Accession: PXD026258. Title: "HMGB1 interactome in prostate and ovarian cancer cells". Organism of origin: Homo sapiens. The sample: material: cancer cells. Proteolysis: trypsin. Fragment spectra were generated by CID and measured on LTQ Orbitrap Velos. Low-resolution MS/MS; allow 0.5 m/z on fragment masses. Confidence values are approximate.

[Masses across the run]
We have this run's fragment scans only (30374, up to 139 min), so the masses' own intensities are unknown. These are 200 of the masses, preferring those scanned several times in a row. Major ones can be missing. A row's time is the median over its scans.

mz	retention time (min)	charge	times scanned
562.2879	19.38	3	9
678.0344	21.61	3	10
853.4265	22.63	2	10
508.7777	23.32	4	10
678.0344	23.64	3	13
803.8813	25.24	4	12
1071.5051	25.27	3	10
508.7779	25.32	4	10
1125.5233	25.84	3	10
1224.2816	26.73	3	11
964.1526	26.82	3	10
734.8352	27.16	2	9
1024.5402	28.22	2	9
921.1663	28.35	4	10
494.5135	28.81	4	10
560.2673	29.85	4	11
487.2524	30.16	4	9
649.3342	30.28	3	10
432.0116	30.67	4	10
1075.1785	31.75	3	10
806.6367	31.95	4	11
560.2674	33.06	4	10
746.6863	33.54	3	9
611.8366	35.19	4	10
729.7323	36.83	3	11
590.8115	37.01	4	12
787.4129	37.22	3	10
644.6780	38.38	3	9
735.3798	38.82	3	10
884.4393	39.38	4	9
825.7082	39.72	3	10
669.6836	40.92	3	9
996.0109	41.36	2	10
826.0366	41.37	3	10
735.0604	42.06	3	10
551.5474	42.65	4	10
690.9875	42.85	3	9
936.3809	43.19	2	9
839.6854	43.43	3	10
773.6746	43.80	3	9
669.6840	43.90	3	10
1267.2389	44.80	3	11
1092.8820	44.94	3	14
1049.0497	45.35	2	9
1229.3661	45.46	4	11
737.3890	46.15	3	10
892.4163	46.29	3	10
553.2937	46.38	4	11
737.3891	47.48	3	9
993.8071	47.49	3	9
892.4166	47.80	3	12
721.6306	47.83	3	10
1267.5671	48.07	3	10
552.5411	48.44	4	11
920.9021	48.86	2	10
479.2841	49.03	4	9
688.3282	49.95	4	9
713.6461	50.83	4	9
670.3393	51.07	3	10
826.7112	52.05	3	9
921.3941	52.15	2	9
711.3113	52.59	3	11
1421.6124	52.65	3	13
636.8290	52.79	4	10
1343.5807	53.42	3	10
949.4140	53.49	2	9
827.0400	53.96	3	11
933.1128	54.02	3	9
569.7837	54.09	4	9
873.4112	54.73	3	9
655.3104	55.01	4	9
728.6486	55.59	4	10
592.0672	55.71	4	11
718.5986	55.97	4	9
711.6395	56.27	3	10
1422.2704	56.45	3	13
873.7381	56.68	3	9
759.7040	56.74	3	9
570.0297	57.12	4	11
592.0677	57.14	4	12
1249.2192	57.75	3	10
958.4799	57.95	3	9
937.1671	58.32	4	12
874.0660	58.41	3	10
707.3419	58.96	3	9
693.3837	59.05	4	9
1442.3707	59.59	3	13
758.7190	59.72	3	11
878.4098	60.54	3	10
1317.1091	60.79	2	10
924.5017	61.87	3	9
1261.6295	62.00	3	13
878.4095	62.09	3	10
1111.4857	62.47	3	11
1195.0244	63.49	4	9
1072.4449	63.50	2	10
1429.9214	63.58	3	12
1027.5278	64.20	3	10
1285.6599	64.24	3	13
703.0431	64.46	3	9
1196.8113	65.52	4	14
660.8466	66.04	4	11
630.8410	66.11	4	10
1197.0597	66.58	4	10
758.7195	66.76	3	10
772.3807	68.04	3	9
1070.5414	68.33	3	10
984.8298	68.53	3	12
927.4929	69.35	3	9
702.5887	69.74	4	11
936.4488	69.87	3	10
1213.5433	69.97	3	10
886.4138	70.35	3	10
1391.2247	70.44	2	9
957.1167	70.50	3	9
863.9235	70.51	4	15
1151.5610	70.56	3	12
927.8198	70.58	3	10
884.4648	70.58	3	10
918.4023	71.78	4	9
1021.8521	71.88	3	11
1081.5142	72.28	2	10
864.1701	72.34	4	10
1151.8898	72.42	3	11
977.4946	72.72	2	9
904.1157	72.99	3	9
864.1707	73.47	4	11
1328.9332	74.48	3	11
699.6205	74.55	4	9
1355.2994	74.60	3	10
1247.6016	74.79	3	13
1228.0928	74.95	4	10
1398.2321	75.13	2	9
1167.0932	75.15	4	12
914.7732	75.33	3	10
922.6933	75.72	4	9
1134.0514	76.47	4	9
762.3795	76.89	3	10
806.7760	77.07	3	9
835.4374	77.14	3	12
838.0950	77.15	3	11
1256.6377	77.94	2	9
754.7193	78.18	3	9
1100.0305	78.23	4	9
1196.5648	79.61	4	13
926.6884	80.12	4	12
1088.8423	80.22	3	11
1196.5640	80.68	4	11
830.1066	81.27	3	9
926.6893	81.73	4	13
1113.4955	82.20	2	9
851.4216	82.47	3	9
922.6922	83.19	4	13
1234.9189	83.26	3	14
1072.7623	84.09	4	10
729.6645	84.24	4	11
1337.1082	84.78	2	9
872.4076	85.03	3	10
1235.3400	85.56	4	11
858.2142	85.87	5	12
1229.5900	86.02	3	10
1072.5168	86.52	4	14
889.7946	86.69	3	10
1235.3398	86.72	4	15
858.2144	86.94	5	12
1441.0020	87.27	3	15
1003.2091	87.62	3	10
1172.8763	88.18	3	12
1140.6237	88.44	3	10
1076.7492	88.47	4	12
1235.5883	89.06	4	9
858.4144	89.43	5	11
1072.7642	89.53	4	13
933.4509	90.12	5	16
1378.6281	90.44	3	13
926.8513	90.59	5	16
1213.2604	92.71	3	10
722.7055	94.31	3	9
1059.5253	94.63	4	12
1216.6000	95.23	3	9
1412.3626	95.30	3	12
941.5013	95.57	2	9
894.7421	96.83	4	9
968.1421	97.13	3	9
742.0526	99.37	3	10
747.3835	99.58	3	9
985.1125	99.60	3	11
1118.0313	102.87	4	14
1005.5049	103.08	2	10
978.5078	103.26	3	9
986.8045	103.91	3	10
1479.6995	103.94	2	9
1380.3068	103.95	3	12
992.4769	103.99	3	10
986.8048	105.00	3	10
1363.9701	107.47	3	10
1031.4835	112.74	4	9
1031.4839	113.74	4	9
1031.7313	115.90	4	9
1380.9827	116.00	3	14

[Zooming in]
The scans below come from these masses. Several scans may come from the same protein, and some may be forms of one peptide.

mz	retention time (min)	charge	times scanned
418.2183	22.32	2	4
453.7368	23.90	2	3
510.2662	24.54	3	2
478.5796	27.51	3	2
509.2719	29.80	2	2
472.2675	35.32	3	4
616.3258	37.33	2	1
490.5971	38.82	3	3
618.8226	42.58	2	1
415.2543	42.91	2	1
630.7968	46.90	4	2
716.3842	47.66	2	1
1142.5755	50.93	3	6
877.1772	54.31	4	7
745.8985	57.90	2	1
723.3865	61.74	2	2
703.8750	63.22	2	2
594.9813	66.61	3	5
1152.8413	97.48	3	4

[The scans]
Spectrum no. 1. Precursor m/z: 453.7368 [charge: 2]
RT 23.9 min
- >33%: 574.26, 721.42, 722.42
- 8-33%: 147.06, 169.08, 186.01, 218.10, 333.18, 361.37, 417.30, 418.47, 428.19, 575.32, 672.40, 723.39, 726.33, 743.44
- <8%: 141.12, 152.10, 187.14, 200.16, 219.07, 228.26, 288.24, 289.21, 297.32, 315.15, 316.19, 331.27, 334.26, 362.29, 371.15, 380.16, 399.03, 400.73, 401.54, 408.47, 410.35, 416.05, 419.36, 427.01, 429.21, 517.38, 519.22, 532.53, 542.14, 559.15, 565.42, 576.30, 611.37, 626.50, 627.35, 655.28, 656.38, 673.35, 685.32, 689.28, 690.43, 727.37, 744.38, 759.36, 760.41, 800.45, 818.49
Labelled peaks:
147.06	y1 +K
218.10	y2 +A
331.27	y3 +L
574.26	y5 +EN
721.42	y6 +F
361.37	y6^2
418.47	y7^2 +N
186.01	b2 +AN
333.18	b3 +F
689.28	b6 +ENL
760.41	b7 +A
200.16	y2-H2O
428.19	y4-NH3
169.08	b2-NH3
315.15	b3-H2O
559.15	b5-NH3
429.21	y4-NH3 iso1
575.32	y5 iso1
722.42	y6 iso1
Best hit: ANFENLAK (prob. 99%)

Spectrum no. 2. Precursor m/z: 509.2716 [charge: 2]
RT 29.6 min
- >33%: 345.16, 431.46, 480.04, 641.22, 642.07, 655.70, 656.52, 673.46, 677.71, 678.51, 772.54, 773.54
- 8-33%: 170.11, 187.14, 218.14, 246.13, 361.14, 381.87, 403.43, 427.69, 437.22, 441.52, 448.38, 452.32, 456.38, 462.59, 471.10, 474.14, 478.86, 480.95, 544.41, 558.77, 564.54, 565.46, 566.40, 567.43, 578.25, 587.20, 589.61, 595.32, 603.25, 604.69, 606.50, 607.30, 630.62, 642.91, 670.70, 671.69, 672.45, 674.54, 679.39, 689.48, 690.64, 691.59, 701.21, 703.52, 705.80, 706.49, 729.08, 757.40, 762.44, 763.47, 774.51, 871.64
Labelled peaks:
431.46	y4
544.41	y5 +L
673.46	y6 +E
772.54	y7 +V
452.32	y8^2 +M
246.13	b2 +NM
345.16	b3 +V
218.14	a2
674.54	y6 iso1
773.54	y7 iso1
Best hit: NMVELGQVK (prob. 99%)

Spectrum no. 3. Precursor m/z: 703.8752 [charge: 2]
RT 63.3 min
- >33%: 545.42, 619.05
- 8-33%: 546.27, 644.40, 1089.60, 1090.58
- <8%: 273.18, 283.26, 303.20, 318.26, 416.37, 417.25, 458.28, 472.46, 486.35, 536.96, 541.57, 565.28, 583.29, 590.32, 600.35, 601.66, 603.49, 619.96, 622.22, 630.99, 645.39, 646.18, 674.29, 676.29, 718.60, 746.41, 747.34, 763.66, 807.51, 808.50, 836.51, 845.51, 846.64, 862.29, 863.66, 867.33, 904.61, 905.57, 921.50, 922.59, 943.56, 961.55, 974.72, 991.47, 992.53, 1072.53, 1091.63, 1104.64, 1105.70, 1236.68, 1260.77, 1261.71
Labelled peaks:
303.20	y2 +RQ
416.37	y3 +L
545.42	y4 +E
644.40	y5 +V
807.51	y6 +Y
921.50	y7 +N
1089.60	y9 +PA
619.05	y10^2 +F
318.26	b3 +GLF
600.35	b6 +PAN
991.47	b9 +YVE
1104.64	b10 +L
1260.77	b11 +R
630.99	b11^2
904.61	y7-NH3
746.41	b7-NH3
845.51	b8-NH3
546.27	y4 iso1
645.39	y5 iso1
747.34	b7-NH3 iso1
846.64	b8-NH3 iso1
905.57	y7-NH3 iso1
922.59	y7 iso1
1090.58	y9 iso1
1105.70	b10 iso1
1261.71	b11 iso1
Best hit: GLFPANYVELRQ (prob. 99%)

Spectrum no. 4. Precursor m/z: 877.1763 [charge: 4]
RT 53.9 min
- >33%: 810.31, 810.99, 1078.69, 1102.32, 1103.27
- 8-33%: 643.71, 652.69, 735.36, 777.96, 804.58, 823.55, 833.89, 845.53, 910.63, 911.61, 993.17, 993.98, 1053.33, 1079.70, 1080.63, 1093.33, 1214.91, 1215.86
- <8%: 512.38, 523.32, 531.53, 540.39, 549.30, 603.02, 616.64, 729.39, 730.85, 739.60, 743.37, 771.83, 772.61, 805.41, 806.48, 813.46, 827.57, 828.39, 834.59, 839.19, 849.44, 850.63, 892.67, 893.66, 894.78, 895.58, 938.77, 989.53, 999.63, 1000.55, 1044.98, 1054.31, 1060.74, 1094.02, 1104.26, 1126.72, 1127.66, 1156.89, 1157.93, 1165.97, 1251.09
Labelled peaks:
523.32	y5
1126.72	y10
1102.32	y19^2
735.36	y19^3
777.96	y20^3 +Q
1214.91	y21^2 +P
810.31	y21^3
993.17	y27^3
823.55	b8
910.63	b9 +S
1078.69	b11 +PA
652.69	b13^2 +PQ
1093.33	y19-H2O^2
512.38	b5-H2O
1060.74	b11-H2O
833.89	y22^3 or y23-H3PO4^3
1053.33	y19-H3PO4^2 or y18^2
911.61	b9 iso1
1079.70	b11 iso1
1127.66	y10 iso1
Best hit: AKTQTPPVSPAPQPTEERLPSS[Phospho]PVYEDAASFK (prob. 60%) or AKTQTPPVSPAPQPTEERLPS[Phospho]SPVYEDAASFK (prob. 15%) or AKTQTPPVSPAPQPTEERLPSSPVYEDAAS[Phospho]FK (prob. 5%) or none of these (prob. 20%)

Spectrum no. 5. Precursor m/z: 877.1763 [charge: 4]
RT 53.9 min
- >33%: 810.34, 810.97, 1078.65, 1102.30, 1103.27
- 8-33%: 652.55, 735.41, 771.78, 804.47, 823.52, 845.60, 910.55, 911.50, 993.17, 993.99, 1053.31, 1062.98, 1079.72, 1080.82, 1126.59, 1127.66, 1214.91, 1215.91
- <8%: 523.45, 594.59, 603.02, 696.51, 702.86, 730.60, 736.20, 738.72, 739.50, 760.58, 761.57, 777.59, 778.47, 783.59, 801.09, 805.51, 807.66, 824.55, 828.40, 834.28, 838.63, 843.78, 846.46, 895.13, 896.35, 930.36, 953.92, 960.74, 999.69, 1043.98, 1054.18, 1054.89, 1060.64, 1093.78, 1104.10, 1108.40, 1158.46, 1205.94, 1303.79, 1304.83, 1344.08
Labelled peaks: none made
Best hit: none found

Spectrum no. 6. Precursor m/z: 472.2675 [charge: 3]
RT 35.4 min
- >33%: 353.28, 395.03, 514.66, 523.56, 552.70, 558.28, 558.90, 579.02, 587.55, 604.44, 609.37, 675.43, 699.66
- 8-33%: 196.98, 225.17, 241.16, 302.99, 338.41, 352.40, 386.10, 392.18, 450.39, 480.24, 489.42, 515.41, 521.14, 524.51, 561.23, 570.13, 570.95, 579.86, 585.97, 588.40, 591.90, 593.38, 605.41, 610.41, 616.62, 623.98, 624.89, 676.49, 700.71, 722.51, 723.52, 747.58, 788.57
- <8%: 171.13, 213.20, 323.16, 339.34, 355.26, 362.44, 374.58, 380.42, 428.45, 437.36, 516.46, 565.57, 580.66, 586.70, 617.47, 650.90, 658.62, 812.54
Labelled peaks:
489.42	y4
604.44	y5 +D
675.43	y6 +A
338.41	y6^2
788.57	y7 +L
395.03	y7^2
523.56	y9^2 +QE
587.55	y10^2 +Q
392.18	y10^3
514.66	b9^2
225.17	b2-NH3
480.24	b4-H2O
605.41	y5 iso1
676.49	y6 iso1
Best hit: QLQQELADTLKK (prob. 99%)

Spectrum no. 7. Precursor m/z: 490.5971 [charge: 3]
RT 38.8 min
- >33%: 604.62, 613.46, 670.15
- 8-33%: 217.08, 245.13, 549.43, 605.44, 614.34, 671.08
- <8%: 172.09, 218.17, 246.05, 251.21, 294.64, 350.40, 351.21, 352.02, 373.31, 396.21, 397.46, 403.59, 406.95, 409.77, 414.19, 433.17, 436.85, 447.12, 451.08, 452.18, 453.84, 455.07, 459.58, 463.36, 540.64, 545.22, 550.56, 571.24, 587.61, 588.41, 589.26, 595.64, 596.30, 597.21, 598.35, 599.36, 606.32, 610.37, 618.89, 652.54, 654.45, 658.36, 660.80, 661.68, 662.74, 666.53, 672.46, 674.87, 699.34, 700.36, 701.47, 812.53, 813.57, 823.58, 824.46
Labelled peaks:
699.34	y6
350.40	y6^2
812.53	y7 +L
406.95	y7^2
463.36	y8^2 +I
549.43	y10^2 +DG
613.46	y11^2 +Q
670.15	y12^2 +L
245.13	b2 +ML
658.36	b6
618.89	b11^2
604.62	y11-H2O^2
217.08	a2 or y2-NH3
700.36	y6 iso1
813.57	y7 iso1
Best hit: MLQDGILTNHLSK (prob. 99%)

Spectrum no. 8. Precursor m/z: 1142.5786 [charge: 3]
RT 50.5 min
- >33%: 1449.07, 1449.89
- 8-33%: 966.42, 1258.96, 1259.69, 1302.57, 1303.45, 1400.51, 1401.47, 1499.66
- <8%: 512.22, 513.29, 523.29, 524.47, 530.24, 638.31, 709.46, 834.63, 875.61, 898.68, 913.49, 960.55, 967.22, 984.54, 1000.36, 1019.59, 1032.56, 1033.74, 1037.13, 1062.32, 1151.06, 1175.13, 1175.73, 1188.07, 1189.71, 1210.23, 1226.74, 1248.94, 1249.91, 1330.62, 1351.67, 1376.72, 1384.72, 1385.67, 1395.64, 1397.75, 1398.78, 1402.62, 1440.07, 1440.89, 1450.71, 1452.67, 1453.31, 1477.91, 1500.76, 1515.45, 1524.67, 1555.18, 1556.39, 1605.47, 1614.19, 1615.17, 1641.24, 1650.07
Labelled peaks:
523.29	y5
638.31	y6 +D
1258.96	y23^2
1302.57	y24^2 +S
1351.67	y25^2 +V
1449.07	y27^2 +PP
966.42	y27^3
1499.66	y28^2 +T
530.24	b5
1400.51	b14
1401.47	b14 iso1
Best hit: AKTQTPPVSPAPQPTEERLPSSPVYEDAASFK (prob. 99%)

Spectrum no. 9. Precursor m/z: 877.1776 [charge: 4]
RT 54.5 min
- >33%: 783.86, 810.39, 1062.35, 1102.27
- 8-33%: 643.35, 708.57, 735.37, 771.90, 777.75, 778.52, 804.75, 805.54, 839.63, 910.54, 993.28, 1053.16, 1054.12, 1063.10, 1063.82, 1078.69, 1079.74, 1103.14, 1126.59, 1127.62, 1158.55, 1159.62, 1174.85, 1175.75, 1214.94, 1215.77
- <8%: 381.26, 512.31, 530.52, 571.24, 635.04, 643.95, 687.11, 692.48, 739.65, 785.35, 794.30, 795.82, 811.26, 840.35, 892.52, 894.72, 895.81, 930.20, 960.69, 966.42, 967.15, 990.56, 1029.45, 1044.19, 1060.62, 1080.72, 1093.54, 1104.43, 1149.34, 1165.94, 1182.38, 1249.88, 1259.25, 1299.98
Labelled peaks: none made
Best hit: no reliable match

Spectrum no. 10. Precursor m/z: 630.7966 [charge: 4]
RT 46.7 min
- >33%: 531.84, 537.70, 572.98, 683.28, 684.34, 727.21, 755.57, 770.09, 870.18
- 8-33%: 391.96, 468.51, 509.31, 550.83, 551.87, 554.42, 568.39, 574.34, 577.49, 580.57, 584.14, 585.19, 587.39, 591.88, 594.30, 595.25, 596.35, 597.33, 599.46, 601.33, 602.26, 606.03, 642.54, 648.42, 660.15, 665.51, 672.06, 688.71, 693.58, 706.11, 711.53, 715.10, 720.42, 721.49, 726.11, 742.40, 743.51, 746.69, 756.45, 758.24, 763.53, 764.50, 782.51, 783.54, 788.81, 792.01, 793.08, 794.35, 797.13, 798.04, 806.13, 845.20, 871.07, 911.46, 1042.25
Labelled peaks:
509.31	y4
596.35	y5 +S
683.28	y6 +S
782.51	y7 +V
648.42	b11^2
706.11	b12^2 +D
755.57	b13^2 +V
806.13	b14^2 +T
537.70	b14^3
870.18	b15^2 +Q
1042.25	b19^2
742.40	b6-H2O or y13-H2O^2
684.34	y6 iso1
783.54	y7 iso1
Best hit: DRMDKNASTFEDVTQVSSAYQK (prob. 99%)

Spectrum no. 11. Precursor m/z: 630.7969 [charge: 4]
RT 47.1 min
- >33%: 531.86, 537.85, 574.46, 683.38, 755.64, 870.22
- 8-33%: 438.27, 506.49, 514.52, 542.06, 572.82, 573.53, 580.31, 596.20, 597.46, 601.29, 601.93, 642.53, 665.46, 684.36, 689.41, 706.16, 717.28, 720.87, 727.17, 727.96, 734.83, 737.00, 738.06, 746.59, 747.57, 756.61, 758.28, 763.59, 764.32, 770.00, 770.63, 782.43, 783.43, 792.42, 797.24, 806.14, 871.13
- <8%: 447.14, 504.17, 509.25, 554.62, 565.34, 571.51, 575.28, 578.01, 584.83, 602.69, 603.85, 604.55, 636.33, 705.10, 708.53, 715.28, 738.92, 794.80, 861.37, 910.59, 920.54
Same precursor as scan 10 and at about the same time. The peaks in common include scan 10's b13^2, b14^2, b14^3, b15^2, y4, y5, y6 and y7.
Labelled peaks:
438.27	y3 +YQK
509.25	y4 +A
596.20	y5 +S
683.38	y6 +S
782.43	y7 +V
706.16	b12^2
755.64	b13^2 +V
806.14	b14^2 +T
537.85	b14^3
870.22	b15^2 +Q
684.36	y6 iso1
783.43	y7 iso1
Best hit: DRMDKNASTFEDVTQVSSAYQK (prob. 90%)

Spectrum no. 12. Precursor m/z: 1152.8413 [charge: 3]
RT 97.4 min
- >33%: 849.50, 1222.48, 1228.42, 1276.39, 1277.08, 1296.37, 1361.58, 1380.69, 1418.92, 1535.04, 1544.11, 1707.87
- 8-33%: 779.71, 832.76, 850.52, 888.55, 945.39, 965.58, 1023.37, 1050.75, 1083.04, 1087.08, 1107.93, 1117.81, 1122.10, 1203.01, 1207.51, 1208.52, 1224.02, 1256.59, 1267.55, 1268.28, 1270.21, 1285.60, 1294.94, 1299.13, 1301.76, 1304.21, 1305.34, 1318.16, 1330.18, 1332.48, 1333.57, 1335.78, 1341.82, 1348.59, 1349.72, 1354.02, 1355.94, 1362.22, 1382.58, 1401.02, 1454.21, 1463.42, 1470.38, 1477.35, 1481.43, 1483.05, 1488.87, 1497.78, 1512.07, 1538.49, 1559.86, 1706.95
Labelled peaks:
849.50	y7
1380.69	y12
1276.39	y22^2
1361.58	y24^2 +GL
1349.72	b13
1706.95	b16 +DIE
888.55	b9-H2O or b17-H2O^2
850.52	y7 iso1
1707.87	b16 iso1
Best hit: SDMMSALGLGQEEDIESPWDSESISENFPQK (prob. 90%)

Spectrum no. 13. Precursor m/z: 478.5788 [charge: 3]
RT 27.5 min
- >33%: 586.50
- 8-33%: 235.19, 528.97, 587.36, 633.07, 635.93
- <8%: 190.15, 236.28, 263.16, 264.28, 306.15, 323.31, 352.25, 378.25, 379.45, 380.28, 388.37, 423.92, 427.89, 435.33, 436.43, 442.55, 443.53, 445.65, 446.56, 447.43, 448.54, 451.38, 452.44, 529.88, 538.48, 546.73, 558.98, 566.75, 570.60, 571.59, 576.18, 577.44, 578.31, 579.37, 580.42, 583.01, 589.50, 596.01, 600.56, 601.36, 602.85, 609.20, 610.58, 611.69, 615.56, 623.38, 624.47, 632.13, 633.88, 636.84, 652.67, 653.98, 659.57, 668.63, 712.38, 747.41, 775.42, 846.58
Labelled peaks:
528.97	y11^2
586.50	y12^2 +D
263.16	b2 +YV
378.25	b3 +D
577.44	y12-H2O^2
235.19	a2
Best hit: YVDPLAGAADGKEK (prob. 99%)

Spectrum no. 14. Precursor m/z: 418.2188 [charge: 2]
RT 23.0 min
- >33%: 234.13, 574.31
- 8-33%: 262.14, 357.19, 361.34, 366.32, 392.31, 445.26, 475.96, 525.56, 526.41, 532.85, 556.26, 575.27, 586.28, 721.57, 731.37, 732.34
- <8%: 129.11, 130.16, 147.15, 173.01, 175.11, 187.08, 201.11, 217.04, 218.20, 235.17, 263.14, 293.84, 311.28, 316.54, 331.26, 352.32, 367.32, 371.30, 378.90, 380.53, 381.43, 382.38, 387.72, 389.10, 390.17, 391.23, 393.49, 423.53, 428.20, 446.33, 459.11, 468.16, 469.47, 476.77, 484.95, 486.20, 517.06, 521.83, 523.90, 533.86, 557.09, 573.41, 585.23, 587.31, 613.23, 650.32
Relative to scan 1, this peptide measures about 71.04 Da lighter. Recurring here: that scan's y1, y2, y3, y5, y6 and y6^2. Shifted by that mass: scan 1's b3 to 262.14 (b2 here).
Labelled peaks:
147.15	y1 +K
218.20	y2 +A
331.26	y3 +L
445.26	y4 +N
574.31	y5 +E
721.57	y6 +F
361.34	y6^2
262.14	b2 +NF
391.23	b3 +E
129.11	y1-H2O
201.11	y2-NH3
556.26	y5-H2O
234.13	a2
446.33	y4 iso1
575.27	y5 iso1
Best hit: NFENLAK (prob. 99%)

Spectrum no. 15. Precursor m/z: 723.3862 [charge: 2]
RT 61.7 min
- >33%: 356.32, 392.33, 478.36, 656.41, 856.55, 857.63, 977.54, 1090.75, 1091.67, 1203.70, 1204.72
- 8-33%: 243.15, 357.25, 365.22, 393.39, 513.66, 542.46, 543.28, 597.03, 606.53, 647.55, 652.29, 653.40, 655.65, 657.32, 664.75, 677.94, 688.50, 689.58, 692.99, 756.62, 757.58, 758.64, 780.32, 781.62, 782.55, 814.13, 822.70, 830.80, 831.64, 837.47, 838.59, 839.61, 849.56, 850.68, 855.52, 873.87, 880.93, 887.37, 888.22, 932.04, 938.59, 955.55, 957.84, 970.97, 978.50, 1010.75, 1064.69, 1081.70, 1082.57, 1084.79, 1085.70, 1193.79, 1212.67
Labelled peaks:
365.22	y3 +SMK
478.36	y4 +L
849.56	y7 +EEL
977.54	y8 +Q
1090.75	y9 +L
1203.70	y10 +I
243.15	b2 +NQ
356.32	b3 +I
855.52	b7
1081.70	b9 +LL
837.47	b7-H2O
1064.69	b9-NH3
850.68	y7 iso1
978.50	y8 iso1
1082.57	b9 iso1
1091.67	y9 iso1
1204.72	y10 iso1
Best hit: NQILQEELLSMK (prob. 99%)

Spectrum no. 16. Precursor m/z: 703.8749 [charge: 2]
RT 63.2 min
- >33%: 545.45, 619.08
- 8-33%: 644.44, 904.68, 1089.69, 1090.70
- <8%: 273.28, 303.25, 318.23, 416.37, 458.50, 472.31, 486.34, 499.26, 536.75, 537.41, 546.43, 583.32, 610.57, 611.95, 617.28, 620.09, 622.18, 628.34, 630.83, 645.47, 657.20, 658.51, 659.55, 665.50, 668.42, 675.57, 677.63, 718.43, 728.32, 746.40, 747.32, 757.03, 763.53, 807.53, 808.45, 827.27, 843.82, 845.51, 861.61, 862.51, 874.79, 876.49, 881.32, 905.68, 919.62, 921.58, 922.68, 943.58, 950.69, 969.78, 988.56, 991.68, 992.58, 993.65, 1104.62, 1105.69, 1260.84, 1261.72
The same precursor as scan 3 and at about the same time. Shared peaks include scan 3's y2, y3, y4, y5, y6, y7, y9 and y10^2.
Labelled peaks:
303.25	y2 +RQ
416.37	y3 +L
545.45	y4 +E
644.44	y5 +V
807.53	y6 +Y
921.58	y7 +N
992.58	y8 +A
1089.69	y9 +P
619.08	y10^2 +F
318.23	b3 +GLF
486.34	b5 +PA
862.51	b8 +NYV
1104.62	b10 +EL
1260.84	b11 +R
904.68	y7-NH3
746.40	b7-NH3
845.51	b8-NH3
546.43	y4 iso1
645.47	y5 iso1
747.32	b7-NH3 iso1
808.45	y6 iso1
905.68	y7-NH3 iso1
922.68	y7 iso1
1090.70	y9 iso1
1105.69	b10 iso1
1261.72	b11 iso1
Best hit: GLFPANYVELRQ (prob. 99%)

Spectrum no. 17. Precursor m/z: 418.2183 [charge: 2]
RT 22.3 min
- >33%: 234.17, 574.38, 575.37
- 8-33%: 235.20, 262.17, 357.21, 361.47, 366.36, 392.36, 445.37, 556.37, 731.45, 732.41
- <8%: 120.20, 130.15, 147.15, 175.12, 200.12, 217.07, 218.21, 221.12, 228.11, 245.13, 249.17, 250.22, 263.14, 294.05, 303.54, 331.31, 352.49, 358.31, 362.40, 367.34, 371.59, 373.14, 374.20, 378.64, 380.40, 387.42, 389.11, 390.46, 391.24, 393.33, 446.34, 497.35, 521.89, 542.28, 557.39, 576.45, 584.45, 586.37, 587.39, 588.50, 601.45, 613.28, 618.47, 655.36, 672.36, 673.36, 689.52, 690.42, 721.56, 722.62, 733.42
Same precursor as scan 14. The peaks in common include that scan's b2, b3, y1, y2, y3, y4, y5 and y6^2.
Labelled peaks:
147.15	y1 +K
218.21	y2 +A
331.31	y3 +L
445.37	y4 +N
574.38	y5 +E
361.47	y6^2 +F
262.17	b2 +NF
391.24	b3 +E
618.47	b5 +NL
689.52	b6 +A
130.15	y1-NH3
556.37	y5-H2O
245.13	b2-NH3
374.20	b3-NH3
672.36	b6-NH3
234.17	a2
120.20	F immonium
446.34	y4 iso1
575.37	y5 iso1
Best hit: NFENLAK (prob. 99%)

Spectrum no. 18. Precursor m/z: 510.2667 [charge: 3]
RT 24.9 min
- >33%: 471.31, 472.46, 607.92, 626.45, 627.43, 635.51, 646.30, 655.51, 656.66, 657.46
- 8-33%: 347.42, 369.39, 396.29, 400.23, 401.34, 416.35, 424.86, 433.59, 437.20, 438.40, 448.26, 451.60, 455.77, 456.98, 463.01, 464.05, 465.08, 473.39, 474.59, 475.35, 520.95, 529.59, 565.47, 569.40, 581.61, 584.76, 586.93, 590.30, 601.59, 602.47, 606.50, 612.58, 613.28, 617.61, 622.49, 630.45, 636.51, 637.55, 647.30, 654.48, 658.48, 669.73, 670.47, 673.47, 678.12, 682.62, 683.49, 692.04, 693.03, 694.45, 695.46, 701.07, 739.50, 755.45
Labelled peaks:
626.45	y5
755.45	y6 +E
565.47	y9^2 +VFQ
622.49	y10^2 +N
400.23	b3 +REN
646.30	b5 +VF
520.95	b8^2 +QEH
635.51	b10^2 +QT
692.04	b11^2 +L
627.43	y5 iso1
647.30	b5 iso1
Best hit: RENVFQEHQTLK (prob. 98%)

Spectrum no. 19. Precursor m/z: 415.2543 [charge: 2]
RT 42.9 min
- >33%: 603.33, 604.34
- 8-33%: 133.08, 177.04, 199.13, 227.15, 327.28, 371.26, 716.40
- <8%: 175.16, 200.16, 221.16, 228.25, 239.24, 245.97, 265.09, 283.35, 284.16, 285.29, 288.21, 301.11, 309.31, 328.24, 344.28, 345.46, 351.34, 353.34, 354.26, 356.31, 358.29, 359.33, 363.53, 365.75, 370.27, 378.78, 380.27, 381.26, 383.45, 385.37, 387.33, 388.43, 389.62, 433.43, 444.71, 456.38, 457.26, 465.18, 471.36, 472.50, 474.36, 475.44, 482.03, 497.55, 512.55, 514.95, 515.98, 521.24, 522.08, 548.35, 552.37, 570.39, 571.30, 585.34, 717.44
Labelled peaks:
359.33	y3 +LVK
474.36	y4 +D
603.33	y5 +E
716.40	y6 +L
227.15	b2 +LL
356.31	b3 +E
471.36	b4 +D
457.26	y4-NH3
585.34	y5-H2O
199.13	a2
604.34	y5 iso1
717.44	y6 iso1
Best hit: LLEDLVK (prob. 98%)

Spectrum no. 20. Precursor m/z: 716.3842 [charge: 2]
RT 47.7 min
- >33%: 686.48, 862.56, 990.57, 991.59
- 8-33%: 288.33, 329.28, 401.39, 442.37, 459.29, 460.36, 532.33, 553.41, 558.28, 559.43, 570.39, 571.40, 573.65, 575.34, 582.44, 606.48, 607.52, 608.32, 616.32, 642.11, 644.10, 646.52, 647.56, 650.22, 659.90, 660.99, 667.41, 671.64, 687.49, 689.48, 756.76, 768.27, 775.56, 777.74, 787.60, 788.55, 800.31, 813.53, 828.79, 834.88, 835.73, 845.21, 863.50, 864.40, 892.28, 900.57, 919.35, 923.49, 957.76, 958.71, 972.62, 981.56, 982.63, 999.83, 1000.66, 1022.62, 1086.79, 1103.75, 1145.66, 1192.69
Labelled peaks:
288.33	y2 +LR
401.39	y3 +L
532.33	y4 +M
646.52	y5 +N
775.56	y6 +E
862.56	y7 +S
990.57	y8 +Q
1103.75	y9 +L
329.28	b3 +LSQ
442.37	b4 +L
570.39	b5 +Q
900.57	b8 +SEN
972.62	y8-H2O
553.41	b5-NH3
571.40	b5 iso1
647.56	y5 iso1
863.50	y7 iso1
991.59	y8 iso1
Best hit: LSQLQSENMLLR (prob. 99%)

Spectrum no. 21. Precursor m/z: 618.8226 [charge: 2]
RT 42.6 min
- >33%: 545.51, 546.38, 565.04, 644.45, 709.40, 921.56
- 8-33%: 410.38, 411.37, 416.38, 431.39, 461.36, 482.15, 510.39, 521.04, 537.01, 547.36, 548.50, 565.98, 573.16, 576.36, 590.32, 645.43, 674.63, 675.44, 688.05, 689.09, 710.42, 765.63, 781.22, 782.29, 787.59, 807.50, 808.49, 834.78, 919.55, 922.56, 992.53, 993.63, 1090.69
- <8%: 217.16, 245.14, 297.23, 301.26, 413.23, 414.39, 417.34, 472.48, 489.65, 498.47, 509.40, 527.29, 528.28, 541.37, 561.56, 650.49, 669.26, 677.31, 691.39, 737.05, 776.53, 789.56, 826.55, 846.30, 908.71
Relative to scan 16, this peptide measures about 170.10 Da lighter. The peaks in common include scan 16's y3, y5, y6, y7 and y8. Shifted by that mass: scan 16's b11 to 1090.69 (b9 here).
Labelled peaks:
416.38	y3 +LRQ
644.45	y5 +VE
807.50	y6 +Y
921.56	y7 +N
461.36	y7^2
992.53	y8 +A
245.14	b2 +FP
1090.69	b9
527.29	y4-H2O
528.28	y4-NH3
789.56	y6-H2O
413.23	b4-NH3
576.36	b5-NH3
675.44	b6-NH3
217.16	a2
545.51	y4 or y9^2
417.34	y3 iso1
645.43	y5 iso1
922.56	y7 iso1
Best hit: FPANYVELRQ (prob. 99%)

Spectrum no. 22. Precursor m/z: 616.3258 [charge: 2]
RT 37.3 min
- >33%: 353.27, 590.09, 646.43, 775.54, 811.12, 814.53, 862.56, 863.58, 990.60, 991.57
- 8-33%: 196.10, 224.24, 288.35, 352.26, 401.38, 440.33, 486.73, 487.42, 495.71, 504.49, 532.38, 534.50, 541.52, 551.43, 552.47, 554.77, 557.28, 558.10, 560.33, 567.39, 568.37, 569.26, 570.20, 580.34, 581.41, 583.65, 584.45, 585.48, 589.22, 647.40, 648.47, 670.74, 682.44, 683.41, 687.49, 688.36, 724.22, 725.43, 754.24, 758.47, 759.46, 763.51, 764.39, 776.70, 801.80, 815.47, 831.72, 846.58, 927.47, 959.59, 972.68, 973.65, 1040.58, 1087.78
Compared with scan 20, this peptide measures about 200.12 Da lighter. Recurring here: that scan's y2, y3, y4, y5, y6, y7 and y8.
Labelled peaks:
288.35	y2 +LR
401.38	y3 +L
532.38	y4 +M
646.43	y5 +N
775.54	y6 +E
862.56	y7 +S
990.60	y8 +Q
552.47	y9^2 +L
758.47	y6-NH3
224.24	b2-H2O
352.26	b3-H2O
353.27	b3-NH3
440.33	b4-NH3
682.44	b6-H2O
683.41	b6-NH3
927.47	b8-NH3
1040.58	b9-NH3
647.40	y5 iso1
759.46	y6-NH3 iso1
776.70	y6 iso1
863.58	y7 iso1
991.57	y8 iso1
Best hit: QLQSENMLLR (prob. 99%)

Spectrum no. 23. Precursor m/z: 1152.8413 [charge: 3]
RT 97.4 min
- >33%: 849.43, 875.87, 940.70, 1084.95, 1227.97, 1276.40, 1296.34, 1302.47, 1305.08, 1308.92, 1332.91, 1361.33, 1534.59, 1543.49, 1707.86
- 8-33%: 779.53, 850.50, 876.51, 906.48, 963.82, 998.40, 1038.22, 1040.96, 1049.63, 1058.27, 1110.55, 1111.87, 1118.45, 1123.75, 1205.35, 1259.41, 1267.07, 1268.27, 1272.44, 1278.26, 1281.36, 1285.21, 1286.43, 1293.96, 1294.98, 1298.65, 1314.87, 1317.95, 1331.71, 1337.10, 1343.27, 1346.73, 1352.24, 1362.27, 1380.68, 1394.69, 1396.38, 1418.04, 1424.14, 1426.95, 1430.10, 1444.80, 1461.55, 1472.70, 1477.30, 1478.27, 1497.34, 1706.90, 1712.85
Same precursor as scan 12 and at about the same time. Recurring here: scan 12's b16, y7, y12, y22^2 and y24^2.
Labelled peaks:
849.43	y7
1049.63	y9 +SI
1380.68	y12 +DSE
875.87	y15^2 +SPW
940.70	y16^2 +E
1276.40	y22^2
1332.91	y23^2 +L
1361.33	y24^2 +G
1418.04	y25^2 +L
906.48	b9
1706.90	b16
1543.49	b28^2
850.50	y7 iso1
Best hit: SDMMSALGLGQEEDIESPWDSESISENFPQK (prob. 90%)

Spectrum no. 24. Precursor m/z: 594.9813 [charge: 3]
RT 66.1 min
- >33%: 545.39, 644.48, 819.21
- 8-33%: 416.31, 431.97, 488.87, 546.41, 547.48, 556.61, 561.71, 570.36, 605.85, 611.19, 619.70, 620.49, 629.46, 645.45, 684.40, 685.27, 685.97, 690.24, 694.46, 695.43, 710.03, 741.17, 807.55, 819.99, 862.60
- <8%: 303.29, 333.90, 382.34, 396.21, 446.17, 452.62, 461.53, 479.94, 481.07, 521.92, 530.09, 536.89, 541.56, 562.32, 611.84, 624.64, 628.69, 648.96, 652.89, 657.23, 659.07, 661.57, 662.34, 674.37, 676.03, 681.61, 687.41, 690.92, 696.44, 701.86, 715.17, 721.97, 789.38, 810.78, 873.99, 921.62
Against scan 3, this peptide measures about 376.19 Da heavier. Shared peaks include that scan's y2, y3, y4, y5, y6 and y7. Shifted by that mass, divided by the ion's charge: that scan's b3 to 694.46 (b6 here), b11^2 to 819.21 (b14^2 here).
Labelled peaks:
303.29	y2 +RQ
416.31	y3 +L
545.39	y4 +E
644.48	y5 +V
807.55	y6 +Y
921.62	y7 +N
694.46	b6
862.60	b8 +PA
431.97	b8^2
488.87	b9^2 +N
570.36	b10^2 +Y
619.70	b11^2 +V
684.40	b12^2 +E
741.17	b13^2 +L
819.21	b14^2 +R
546.41	y4 iso1
645.45	y5 iso1
695.43	b6 iso1
Best hit: GRYGLFPANYVELRQ (prob. 99%)

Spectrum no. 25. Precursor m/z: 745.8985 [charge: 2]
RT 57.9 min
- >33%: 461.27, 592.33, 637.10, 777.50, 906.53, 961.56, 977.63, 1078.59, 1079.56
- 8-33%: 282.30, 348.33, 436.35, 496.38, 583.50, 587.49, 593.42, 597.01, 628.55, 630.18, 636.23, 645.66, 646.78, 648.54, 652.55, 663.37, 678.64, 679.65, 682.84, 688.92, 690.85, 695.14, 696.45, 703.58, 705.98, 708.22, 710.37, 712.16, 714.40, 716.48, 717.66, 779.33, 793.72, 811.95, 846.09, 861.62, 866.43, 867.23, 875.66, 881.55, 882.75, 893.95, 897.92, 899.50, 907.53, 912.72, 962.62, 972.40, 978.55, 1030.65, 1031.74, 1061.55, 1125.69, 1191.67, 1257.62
Labelled peaks:
348.33	y3 +NSK
461.27	y4 +L
592.33	y5 +M
663.37	y6 +A
777.50	y7 +N
906.53	y8 +E
977.63	y9 +A
1078.59	y10 +T
1191.67	y11 +L
714.40	b7
899.50	b9 +NA
1030.65	b10 +M
1257.62	b12 +LN
1061.55	y10-NH3
282.30	b3-H2O
496.38	b5-H2O
696.45	b7-H2O
881.55	b9-H2O
1125.69	b11-H2O
593.42	y5 iso1
907.53	y8 iso1
978.55	y9 iso1
1079.56	y10 iso1
Best hit: LSVLTAENAMLNSK (prob. 99%)

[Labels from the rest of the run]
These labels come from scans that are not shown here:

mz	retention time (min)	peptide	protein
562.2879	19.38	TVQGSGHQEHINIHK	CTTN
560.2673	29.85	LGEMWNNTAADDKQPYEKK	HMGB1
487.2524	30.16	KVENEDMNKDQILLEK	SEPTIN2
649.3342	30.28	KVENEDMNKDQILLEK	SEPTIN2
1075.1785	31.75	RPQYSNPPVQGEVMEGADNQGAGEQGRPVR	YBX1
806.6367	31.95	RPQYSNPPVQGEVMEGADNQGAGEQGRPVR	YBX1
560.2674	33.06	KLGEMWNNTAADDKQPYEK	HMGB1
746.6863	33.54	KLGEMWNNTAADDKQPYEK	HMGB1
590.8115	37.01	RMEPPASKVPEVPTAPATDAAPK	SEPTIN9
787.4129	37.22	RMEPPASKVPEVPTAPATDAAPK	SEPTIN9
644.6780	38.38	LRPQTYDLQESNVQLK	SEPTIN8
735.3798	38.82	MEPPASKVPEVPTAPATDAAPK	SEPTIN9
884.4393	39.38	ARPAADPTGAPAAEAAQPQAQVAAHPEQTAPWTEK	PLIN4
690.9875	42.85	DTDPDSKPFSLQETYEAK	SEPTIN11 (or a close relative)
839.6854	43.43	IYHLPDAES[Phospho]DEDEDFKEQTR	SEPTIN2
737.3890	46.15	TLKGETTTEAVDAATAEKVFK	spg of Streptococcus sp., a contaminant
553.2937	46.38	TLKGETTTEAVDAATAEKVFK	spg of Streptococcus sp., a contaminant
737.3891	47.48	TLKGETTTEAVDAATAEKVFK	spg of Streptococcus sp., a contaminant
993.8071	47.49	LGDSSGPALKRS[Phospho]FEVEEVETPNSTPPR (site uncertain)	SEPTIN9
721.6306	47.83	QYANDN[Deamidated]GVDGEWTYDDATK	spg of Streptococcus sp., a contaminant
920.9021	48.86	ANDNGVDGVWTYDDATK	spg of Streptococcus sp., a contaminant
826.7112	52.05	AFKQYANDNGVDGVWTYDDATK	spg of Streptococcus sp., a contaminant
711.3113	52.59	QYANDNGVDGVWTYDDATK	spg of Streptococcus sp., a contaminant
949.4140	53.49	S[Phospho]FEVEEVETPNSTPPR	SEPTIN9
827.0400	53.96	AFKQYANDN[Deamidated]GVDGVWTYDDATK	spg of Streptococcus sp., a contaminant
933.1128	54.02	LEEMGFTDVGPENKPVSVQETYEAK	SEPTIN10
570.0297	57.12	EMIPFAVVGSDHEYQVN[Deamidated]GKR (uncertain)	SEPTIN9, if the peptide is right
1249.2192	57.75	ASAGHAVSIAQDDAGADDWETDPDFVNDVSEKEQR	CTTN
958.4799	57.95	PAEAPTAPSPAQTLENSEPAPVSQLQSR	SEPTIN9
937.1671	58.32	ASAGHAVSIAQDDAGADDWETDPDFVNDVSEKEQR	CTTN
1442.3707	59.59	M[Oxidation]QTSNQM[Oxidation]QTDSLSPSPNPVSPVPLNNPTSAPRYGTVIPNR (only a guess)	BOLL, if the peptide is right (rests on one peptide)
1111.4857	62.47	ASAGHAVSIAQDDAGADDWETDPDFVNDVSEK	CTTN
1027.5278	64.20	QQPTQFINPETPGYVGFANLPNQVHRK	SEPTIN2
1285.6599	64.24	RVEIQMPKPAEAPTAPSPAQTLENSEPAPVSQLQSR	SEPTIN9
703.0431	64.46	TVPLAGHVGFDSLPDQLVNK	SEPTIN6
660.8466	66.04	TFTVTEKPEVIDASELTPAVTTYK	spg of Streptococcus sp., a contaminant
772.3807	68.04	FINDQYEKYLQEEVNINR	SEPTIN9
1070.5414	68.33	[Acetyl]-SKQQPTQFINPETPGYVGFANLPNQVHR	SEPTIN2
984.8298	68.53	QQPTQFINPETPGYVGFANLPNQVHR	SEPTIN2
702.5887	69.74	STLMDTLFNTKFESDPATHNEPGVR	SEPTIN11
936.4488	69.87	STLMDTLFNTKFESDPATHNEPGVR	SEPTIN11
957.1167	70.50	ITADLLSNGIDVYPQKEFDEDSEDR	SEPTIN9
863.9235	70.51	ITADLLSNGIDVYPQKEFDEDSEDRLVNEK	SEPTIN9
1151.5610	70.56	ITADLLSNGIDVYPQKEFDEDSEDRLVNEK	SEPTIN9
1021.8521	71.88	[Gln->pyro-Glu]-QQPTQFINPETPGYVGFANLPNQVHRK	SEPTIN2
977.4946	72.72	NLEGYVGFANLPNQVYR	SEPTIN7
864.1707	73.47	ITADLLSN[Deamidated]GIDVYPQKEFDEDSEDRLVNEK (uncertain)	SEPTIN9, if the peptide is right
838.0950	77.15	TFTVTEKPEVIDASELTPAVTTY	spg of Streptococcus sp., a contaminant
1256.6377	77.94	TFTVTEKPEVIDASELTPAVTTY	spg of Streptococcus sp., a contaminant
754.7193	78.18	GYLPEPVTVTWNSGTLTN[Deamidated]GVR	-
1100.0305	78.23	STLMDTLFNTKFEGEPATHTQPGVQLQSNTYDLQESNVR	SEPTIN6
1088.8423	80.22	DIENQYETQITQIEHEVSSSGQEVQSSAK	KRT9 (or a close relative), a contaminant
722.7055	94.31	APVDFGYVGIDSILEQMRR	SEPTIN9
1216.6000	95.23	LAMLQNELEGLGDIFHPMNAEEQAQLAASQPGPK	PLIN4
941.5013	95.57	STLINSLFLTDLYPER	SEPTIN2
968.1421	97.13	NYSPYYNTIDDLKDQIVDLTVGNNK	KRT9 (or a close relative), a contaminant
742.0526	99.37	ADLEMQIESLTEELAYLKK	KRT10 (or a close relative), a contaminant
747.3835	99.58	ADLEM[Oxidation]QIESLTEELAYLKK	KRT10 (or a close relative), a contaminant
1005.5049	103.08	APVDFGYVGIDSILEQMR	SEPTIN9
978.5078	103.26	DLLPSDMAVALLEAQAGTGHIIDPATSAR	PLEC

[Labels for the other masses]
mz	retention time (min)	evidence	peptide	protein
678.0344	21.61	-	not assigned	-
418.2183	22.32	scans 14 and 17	NFENLAK	CTTN
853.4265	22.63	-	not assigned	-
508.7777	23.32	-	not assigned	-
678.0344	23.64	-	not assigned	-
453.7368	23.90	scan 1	ANFENLAK	CTTN
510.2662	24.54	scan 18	RENVFQEHQTLK	CTTN
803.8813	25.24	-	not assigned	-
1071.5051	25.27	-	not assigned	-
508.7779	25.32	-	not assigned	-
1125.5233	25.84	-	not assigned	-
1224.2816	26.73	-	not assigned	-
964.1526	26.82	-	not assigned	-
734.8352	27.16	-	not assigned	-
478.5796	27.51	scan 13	YVDPLAGAADGKEK	ANKRD26
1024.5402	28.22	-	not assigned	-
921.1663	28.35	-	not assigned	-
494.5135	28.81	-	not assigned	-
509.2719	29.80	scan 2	NMVELGQVK	ANKRD26
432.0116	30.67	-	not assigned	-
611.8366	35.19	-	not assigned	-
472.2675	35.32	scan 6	QLQQELADTLKK	ANKRD26
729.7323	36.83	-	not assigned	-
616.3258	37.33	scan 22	QLQSENMLLR	ANKRD26 (or a close relative)
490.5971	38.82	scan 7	MLQDGILTNHLSK	ANKRD26
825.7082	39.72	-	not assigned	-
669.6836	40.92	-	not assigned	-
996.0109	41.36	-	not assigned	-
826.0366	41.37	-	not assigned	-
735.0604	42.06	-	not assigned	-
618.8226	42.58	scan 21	FPANYVELRQ	CTTN
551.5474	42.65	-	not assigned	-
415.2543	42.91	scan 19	LLEDLVK	ACACA
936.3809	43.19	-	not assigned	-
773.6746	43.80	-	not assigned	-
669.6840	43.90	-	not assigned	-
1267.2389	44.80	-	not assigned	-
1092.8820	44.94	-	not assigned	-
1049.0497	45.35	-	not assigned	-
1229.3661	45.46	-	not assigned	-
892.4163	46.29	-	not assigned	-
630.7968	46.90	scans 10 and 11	DRMDKNASTFEDVTQVSSAYQK	CTTN
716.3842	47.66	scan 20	LSQLQSENMLLR	ANKRD26 (or a close relative)
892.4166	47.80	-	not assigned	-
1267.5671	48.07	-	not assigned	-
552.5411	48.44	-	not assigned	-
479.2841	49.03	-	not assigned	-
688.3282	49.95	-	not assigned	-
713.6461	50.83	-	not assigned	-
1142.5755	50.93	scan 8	AKTQTPPVSPAPQPTEERLPSSPVYEDAASFK	CTTN
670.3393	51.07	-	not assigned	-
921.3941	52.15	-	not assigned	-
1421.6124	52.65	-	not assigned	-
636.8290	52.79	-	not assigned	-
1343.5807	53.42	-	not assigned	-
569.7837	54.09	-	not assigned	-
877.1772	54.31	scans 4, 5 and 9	AKTQTPPVSPAPQPTEERLPSS[Phospho]PVYEDAASFK (uncertain)	CTTN, if the peptide is right
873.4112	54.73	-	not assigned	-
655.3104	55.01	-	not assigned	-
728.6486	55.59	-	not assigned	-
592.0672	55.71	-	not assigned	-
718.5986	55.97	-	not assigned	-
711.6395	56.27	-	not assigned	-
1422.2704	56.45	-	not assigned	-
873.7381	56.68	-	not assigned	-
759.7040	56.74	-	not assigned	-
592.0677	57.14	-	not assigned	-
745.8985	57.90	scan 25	LSVLTAENAMLNSK	ANKRD26
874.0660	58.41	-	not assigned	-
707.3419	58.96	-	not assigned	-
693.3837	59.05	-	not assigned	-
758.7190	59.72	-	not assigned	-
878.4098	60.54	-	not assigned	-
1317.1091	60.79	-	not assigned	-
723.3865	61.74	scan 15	NQILQEELLSMK	ANKRD26
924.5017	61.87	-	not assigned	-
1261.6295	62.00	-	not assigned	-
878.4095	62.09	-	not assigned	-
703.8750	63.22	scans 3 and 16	GLFPANYVELRQ	CTTN
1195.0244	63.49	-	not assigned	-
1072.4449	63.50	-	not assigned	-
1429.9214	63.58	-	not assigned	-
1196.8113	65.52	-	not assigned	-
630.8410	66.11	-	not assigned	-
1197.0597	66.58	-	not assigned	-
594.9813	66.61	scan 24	GRYGLFPANYVELRQ	CTTN
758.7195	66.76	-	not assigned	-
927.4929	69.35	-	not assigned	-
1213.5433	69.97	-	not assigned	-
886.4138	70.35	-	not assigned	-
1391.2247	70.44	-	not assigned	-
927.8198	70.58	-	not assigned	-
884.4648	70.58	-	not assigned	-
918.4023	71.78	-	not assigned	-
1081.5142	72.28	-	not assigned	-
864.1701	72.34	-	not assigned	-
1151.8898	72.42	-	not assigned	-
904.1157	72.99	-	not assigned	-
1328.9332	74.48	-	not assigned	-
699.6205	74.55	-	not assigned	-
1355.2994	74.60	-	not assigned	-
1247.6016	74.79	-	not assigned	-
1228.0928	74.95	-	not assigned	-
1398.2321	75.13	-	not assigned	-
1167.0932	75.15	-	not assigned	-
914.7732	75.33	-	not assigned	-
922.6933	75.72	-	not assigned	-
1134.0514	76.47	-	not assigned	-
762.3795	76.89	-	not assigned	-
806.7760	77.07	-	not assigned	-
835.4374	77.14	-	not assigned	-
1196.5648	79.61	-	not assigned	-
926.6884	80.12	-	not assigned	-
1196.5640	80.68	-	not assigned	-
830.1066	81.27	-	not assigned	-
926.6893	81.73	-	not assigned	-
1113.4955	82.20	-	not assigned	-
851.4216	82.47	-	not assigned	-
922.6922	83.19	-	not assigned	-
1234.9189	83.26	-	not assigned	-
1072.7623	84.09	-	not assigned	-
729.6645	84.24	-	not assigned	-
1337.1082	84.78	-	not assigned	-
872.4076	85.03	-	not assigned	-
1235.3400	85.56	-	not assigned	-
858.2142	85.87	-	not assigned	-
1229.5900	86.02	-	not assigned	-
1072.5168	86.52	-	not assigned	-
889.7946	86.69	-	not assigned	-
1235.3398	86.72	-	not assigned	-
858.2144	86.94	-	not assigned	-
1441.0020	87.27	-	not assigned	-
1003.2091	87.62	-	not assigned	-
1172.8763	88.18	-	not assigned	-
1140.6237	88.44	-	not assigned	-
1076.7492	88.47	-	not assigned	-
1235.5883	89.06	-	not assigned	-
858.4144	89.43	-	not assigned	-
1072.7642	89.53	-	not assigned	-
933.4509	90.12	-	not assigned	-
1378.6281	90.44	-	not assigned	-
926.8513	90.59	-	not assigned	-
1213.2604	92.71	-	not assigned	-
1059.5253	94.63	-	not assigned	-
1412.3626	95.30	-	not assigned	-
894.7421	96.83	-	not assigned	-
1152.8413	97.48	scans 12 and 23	SDMMSALGLGQEEDIESPWDSESISENFPQK	ANKRD26
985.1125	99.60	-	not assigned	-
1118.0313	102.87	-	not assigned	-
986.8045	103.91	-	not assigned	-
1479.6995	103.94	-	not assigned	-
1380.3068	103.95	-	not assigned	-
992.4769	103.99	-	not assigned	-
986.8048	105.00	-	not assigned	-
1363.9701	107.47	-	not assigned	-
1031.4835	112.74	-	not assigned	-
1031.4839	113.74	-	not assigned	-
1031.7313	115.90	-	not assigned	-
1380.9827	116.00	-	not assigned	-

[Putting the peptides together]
- Scans 1, 3, 8, 10, 11, 14, 16, 17, 18, 21 and 24: 8 peptides of Src substrate cortactin (CTTN, Q14247). These scans cover residues 59-70, 315-336, 352-359, 397-428 and 536-550 of its 550 residues. Scan 4 may belong here too.
- Scans 2, 6, 7, 12, 13, 15, 20, 22, 23 and 25: 9 peptides of Ankyrin repeat domain-containing protein 26 (ANKRD26, Q9UPS8). These scans cover residues 402-446, 873-885, 978-991, 1136-1147, 1223-1234, 1427-1438 and 1468-1476 of its 1710 residues. 2 of the peptides could also come from a close relative.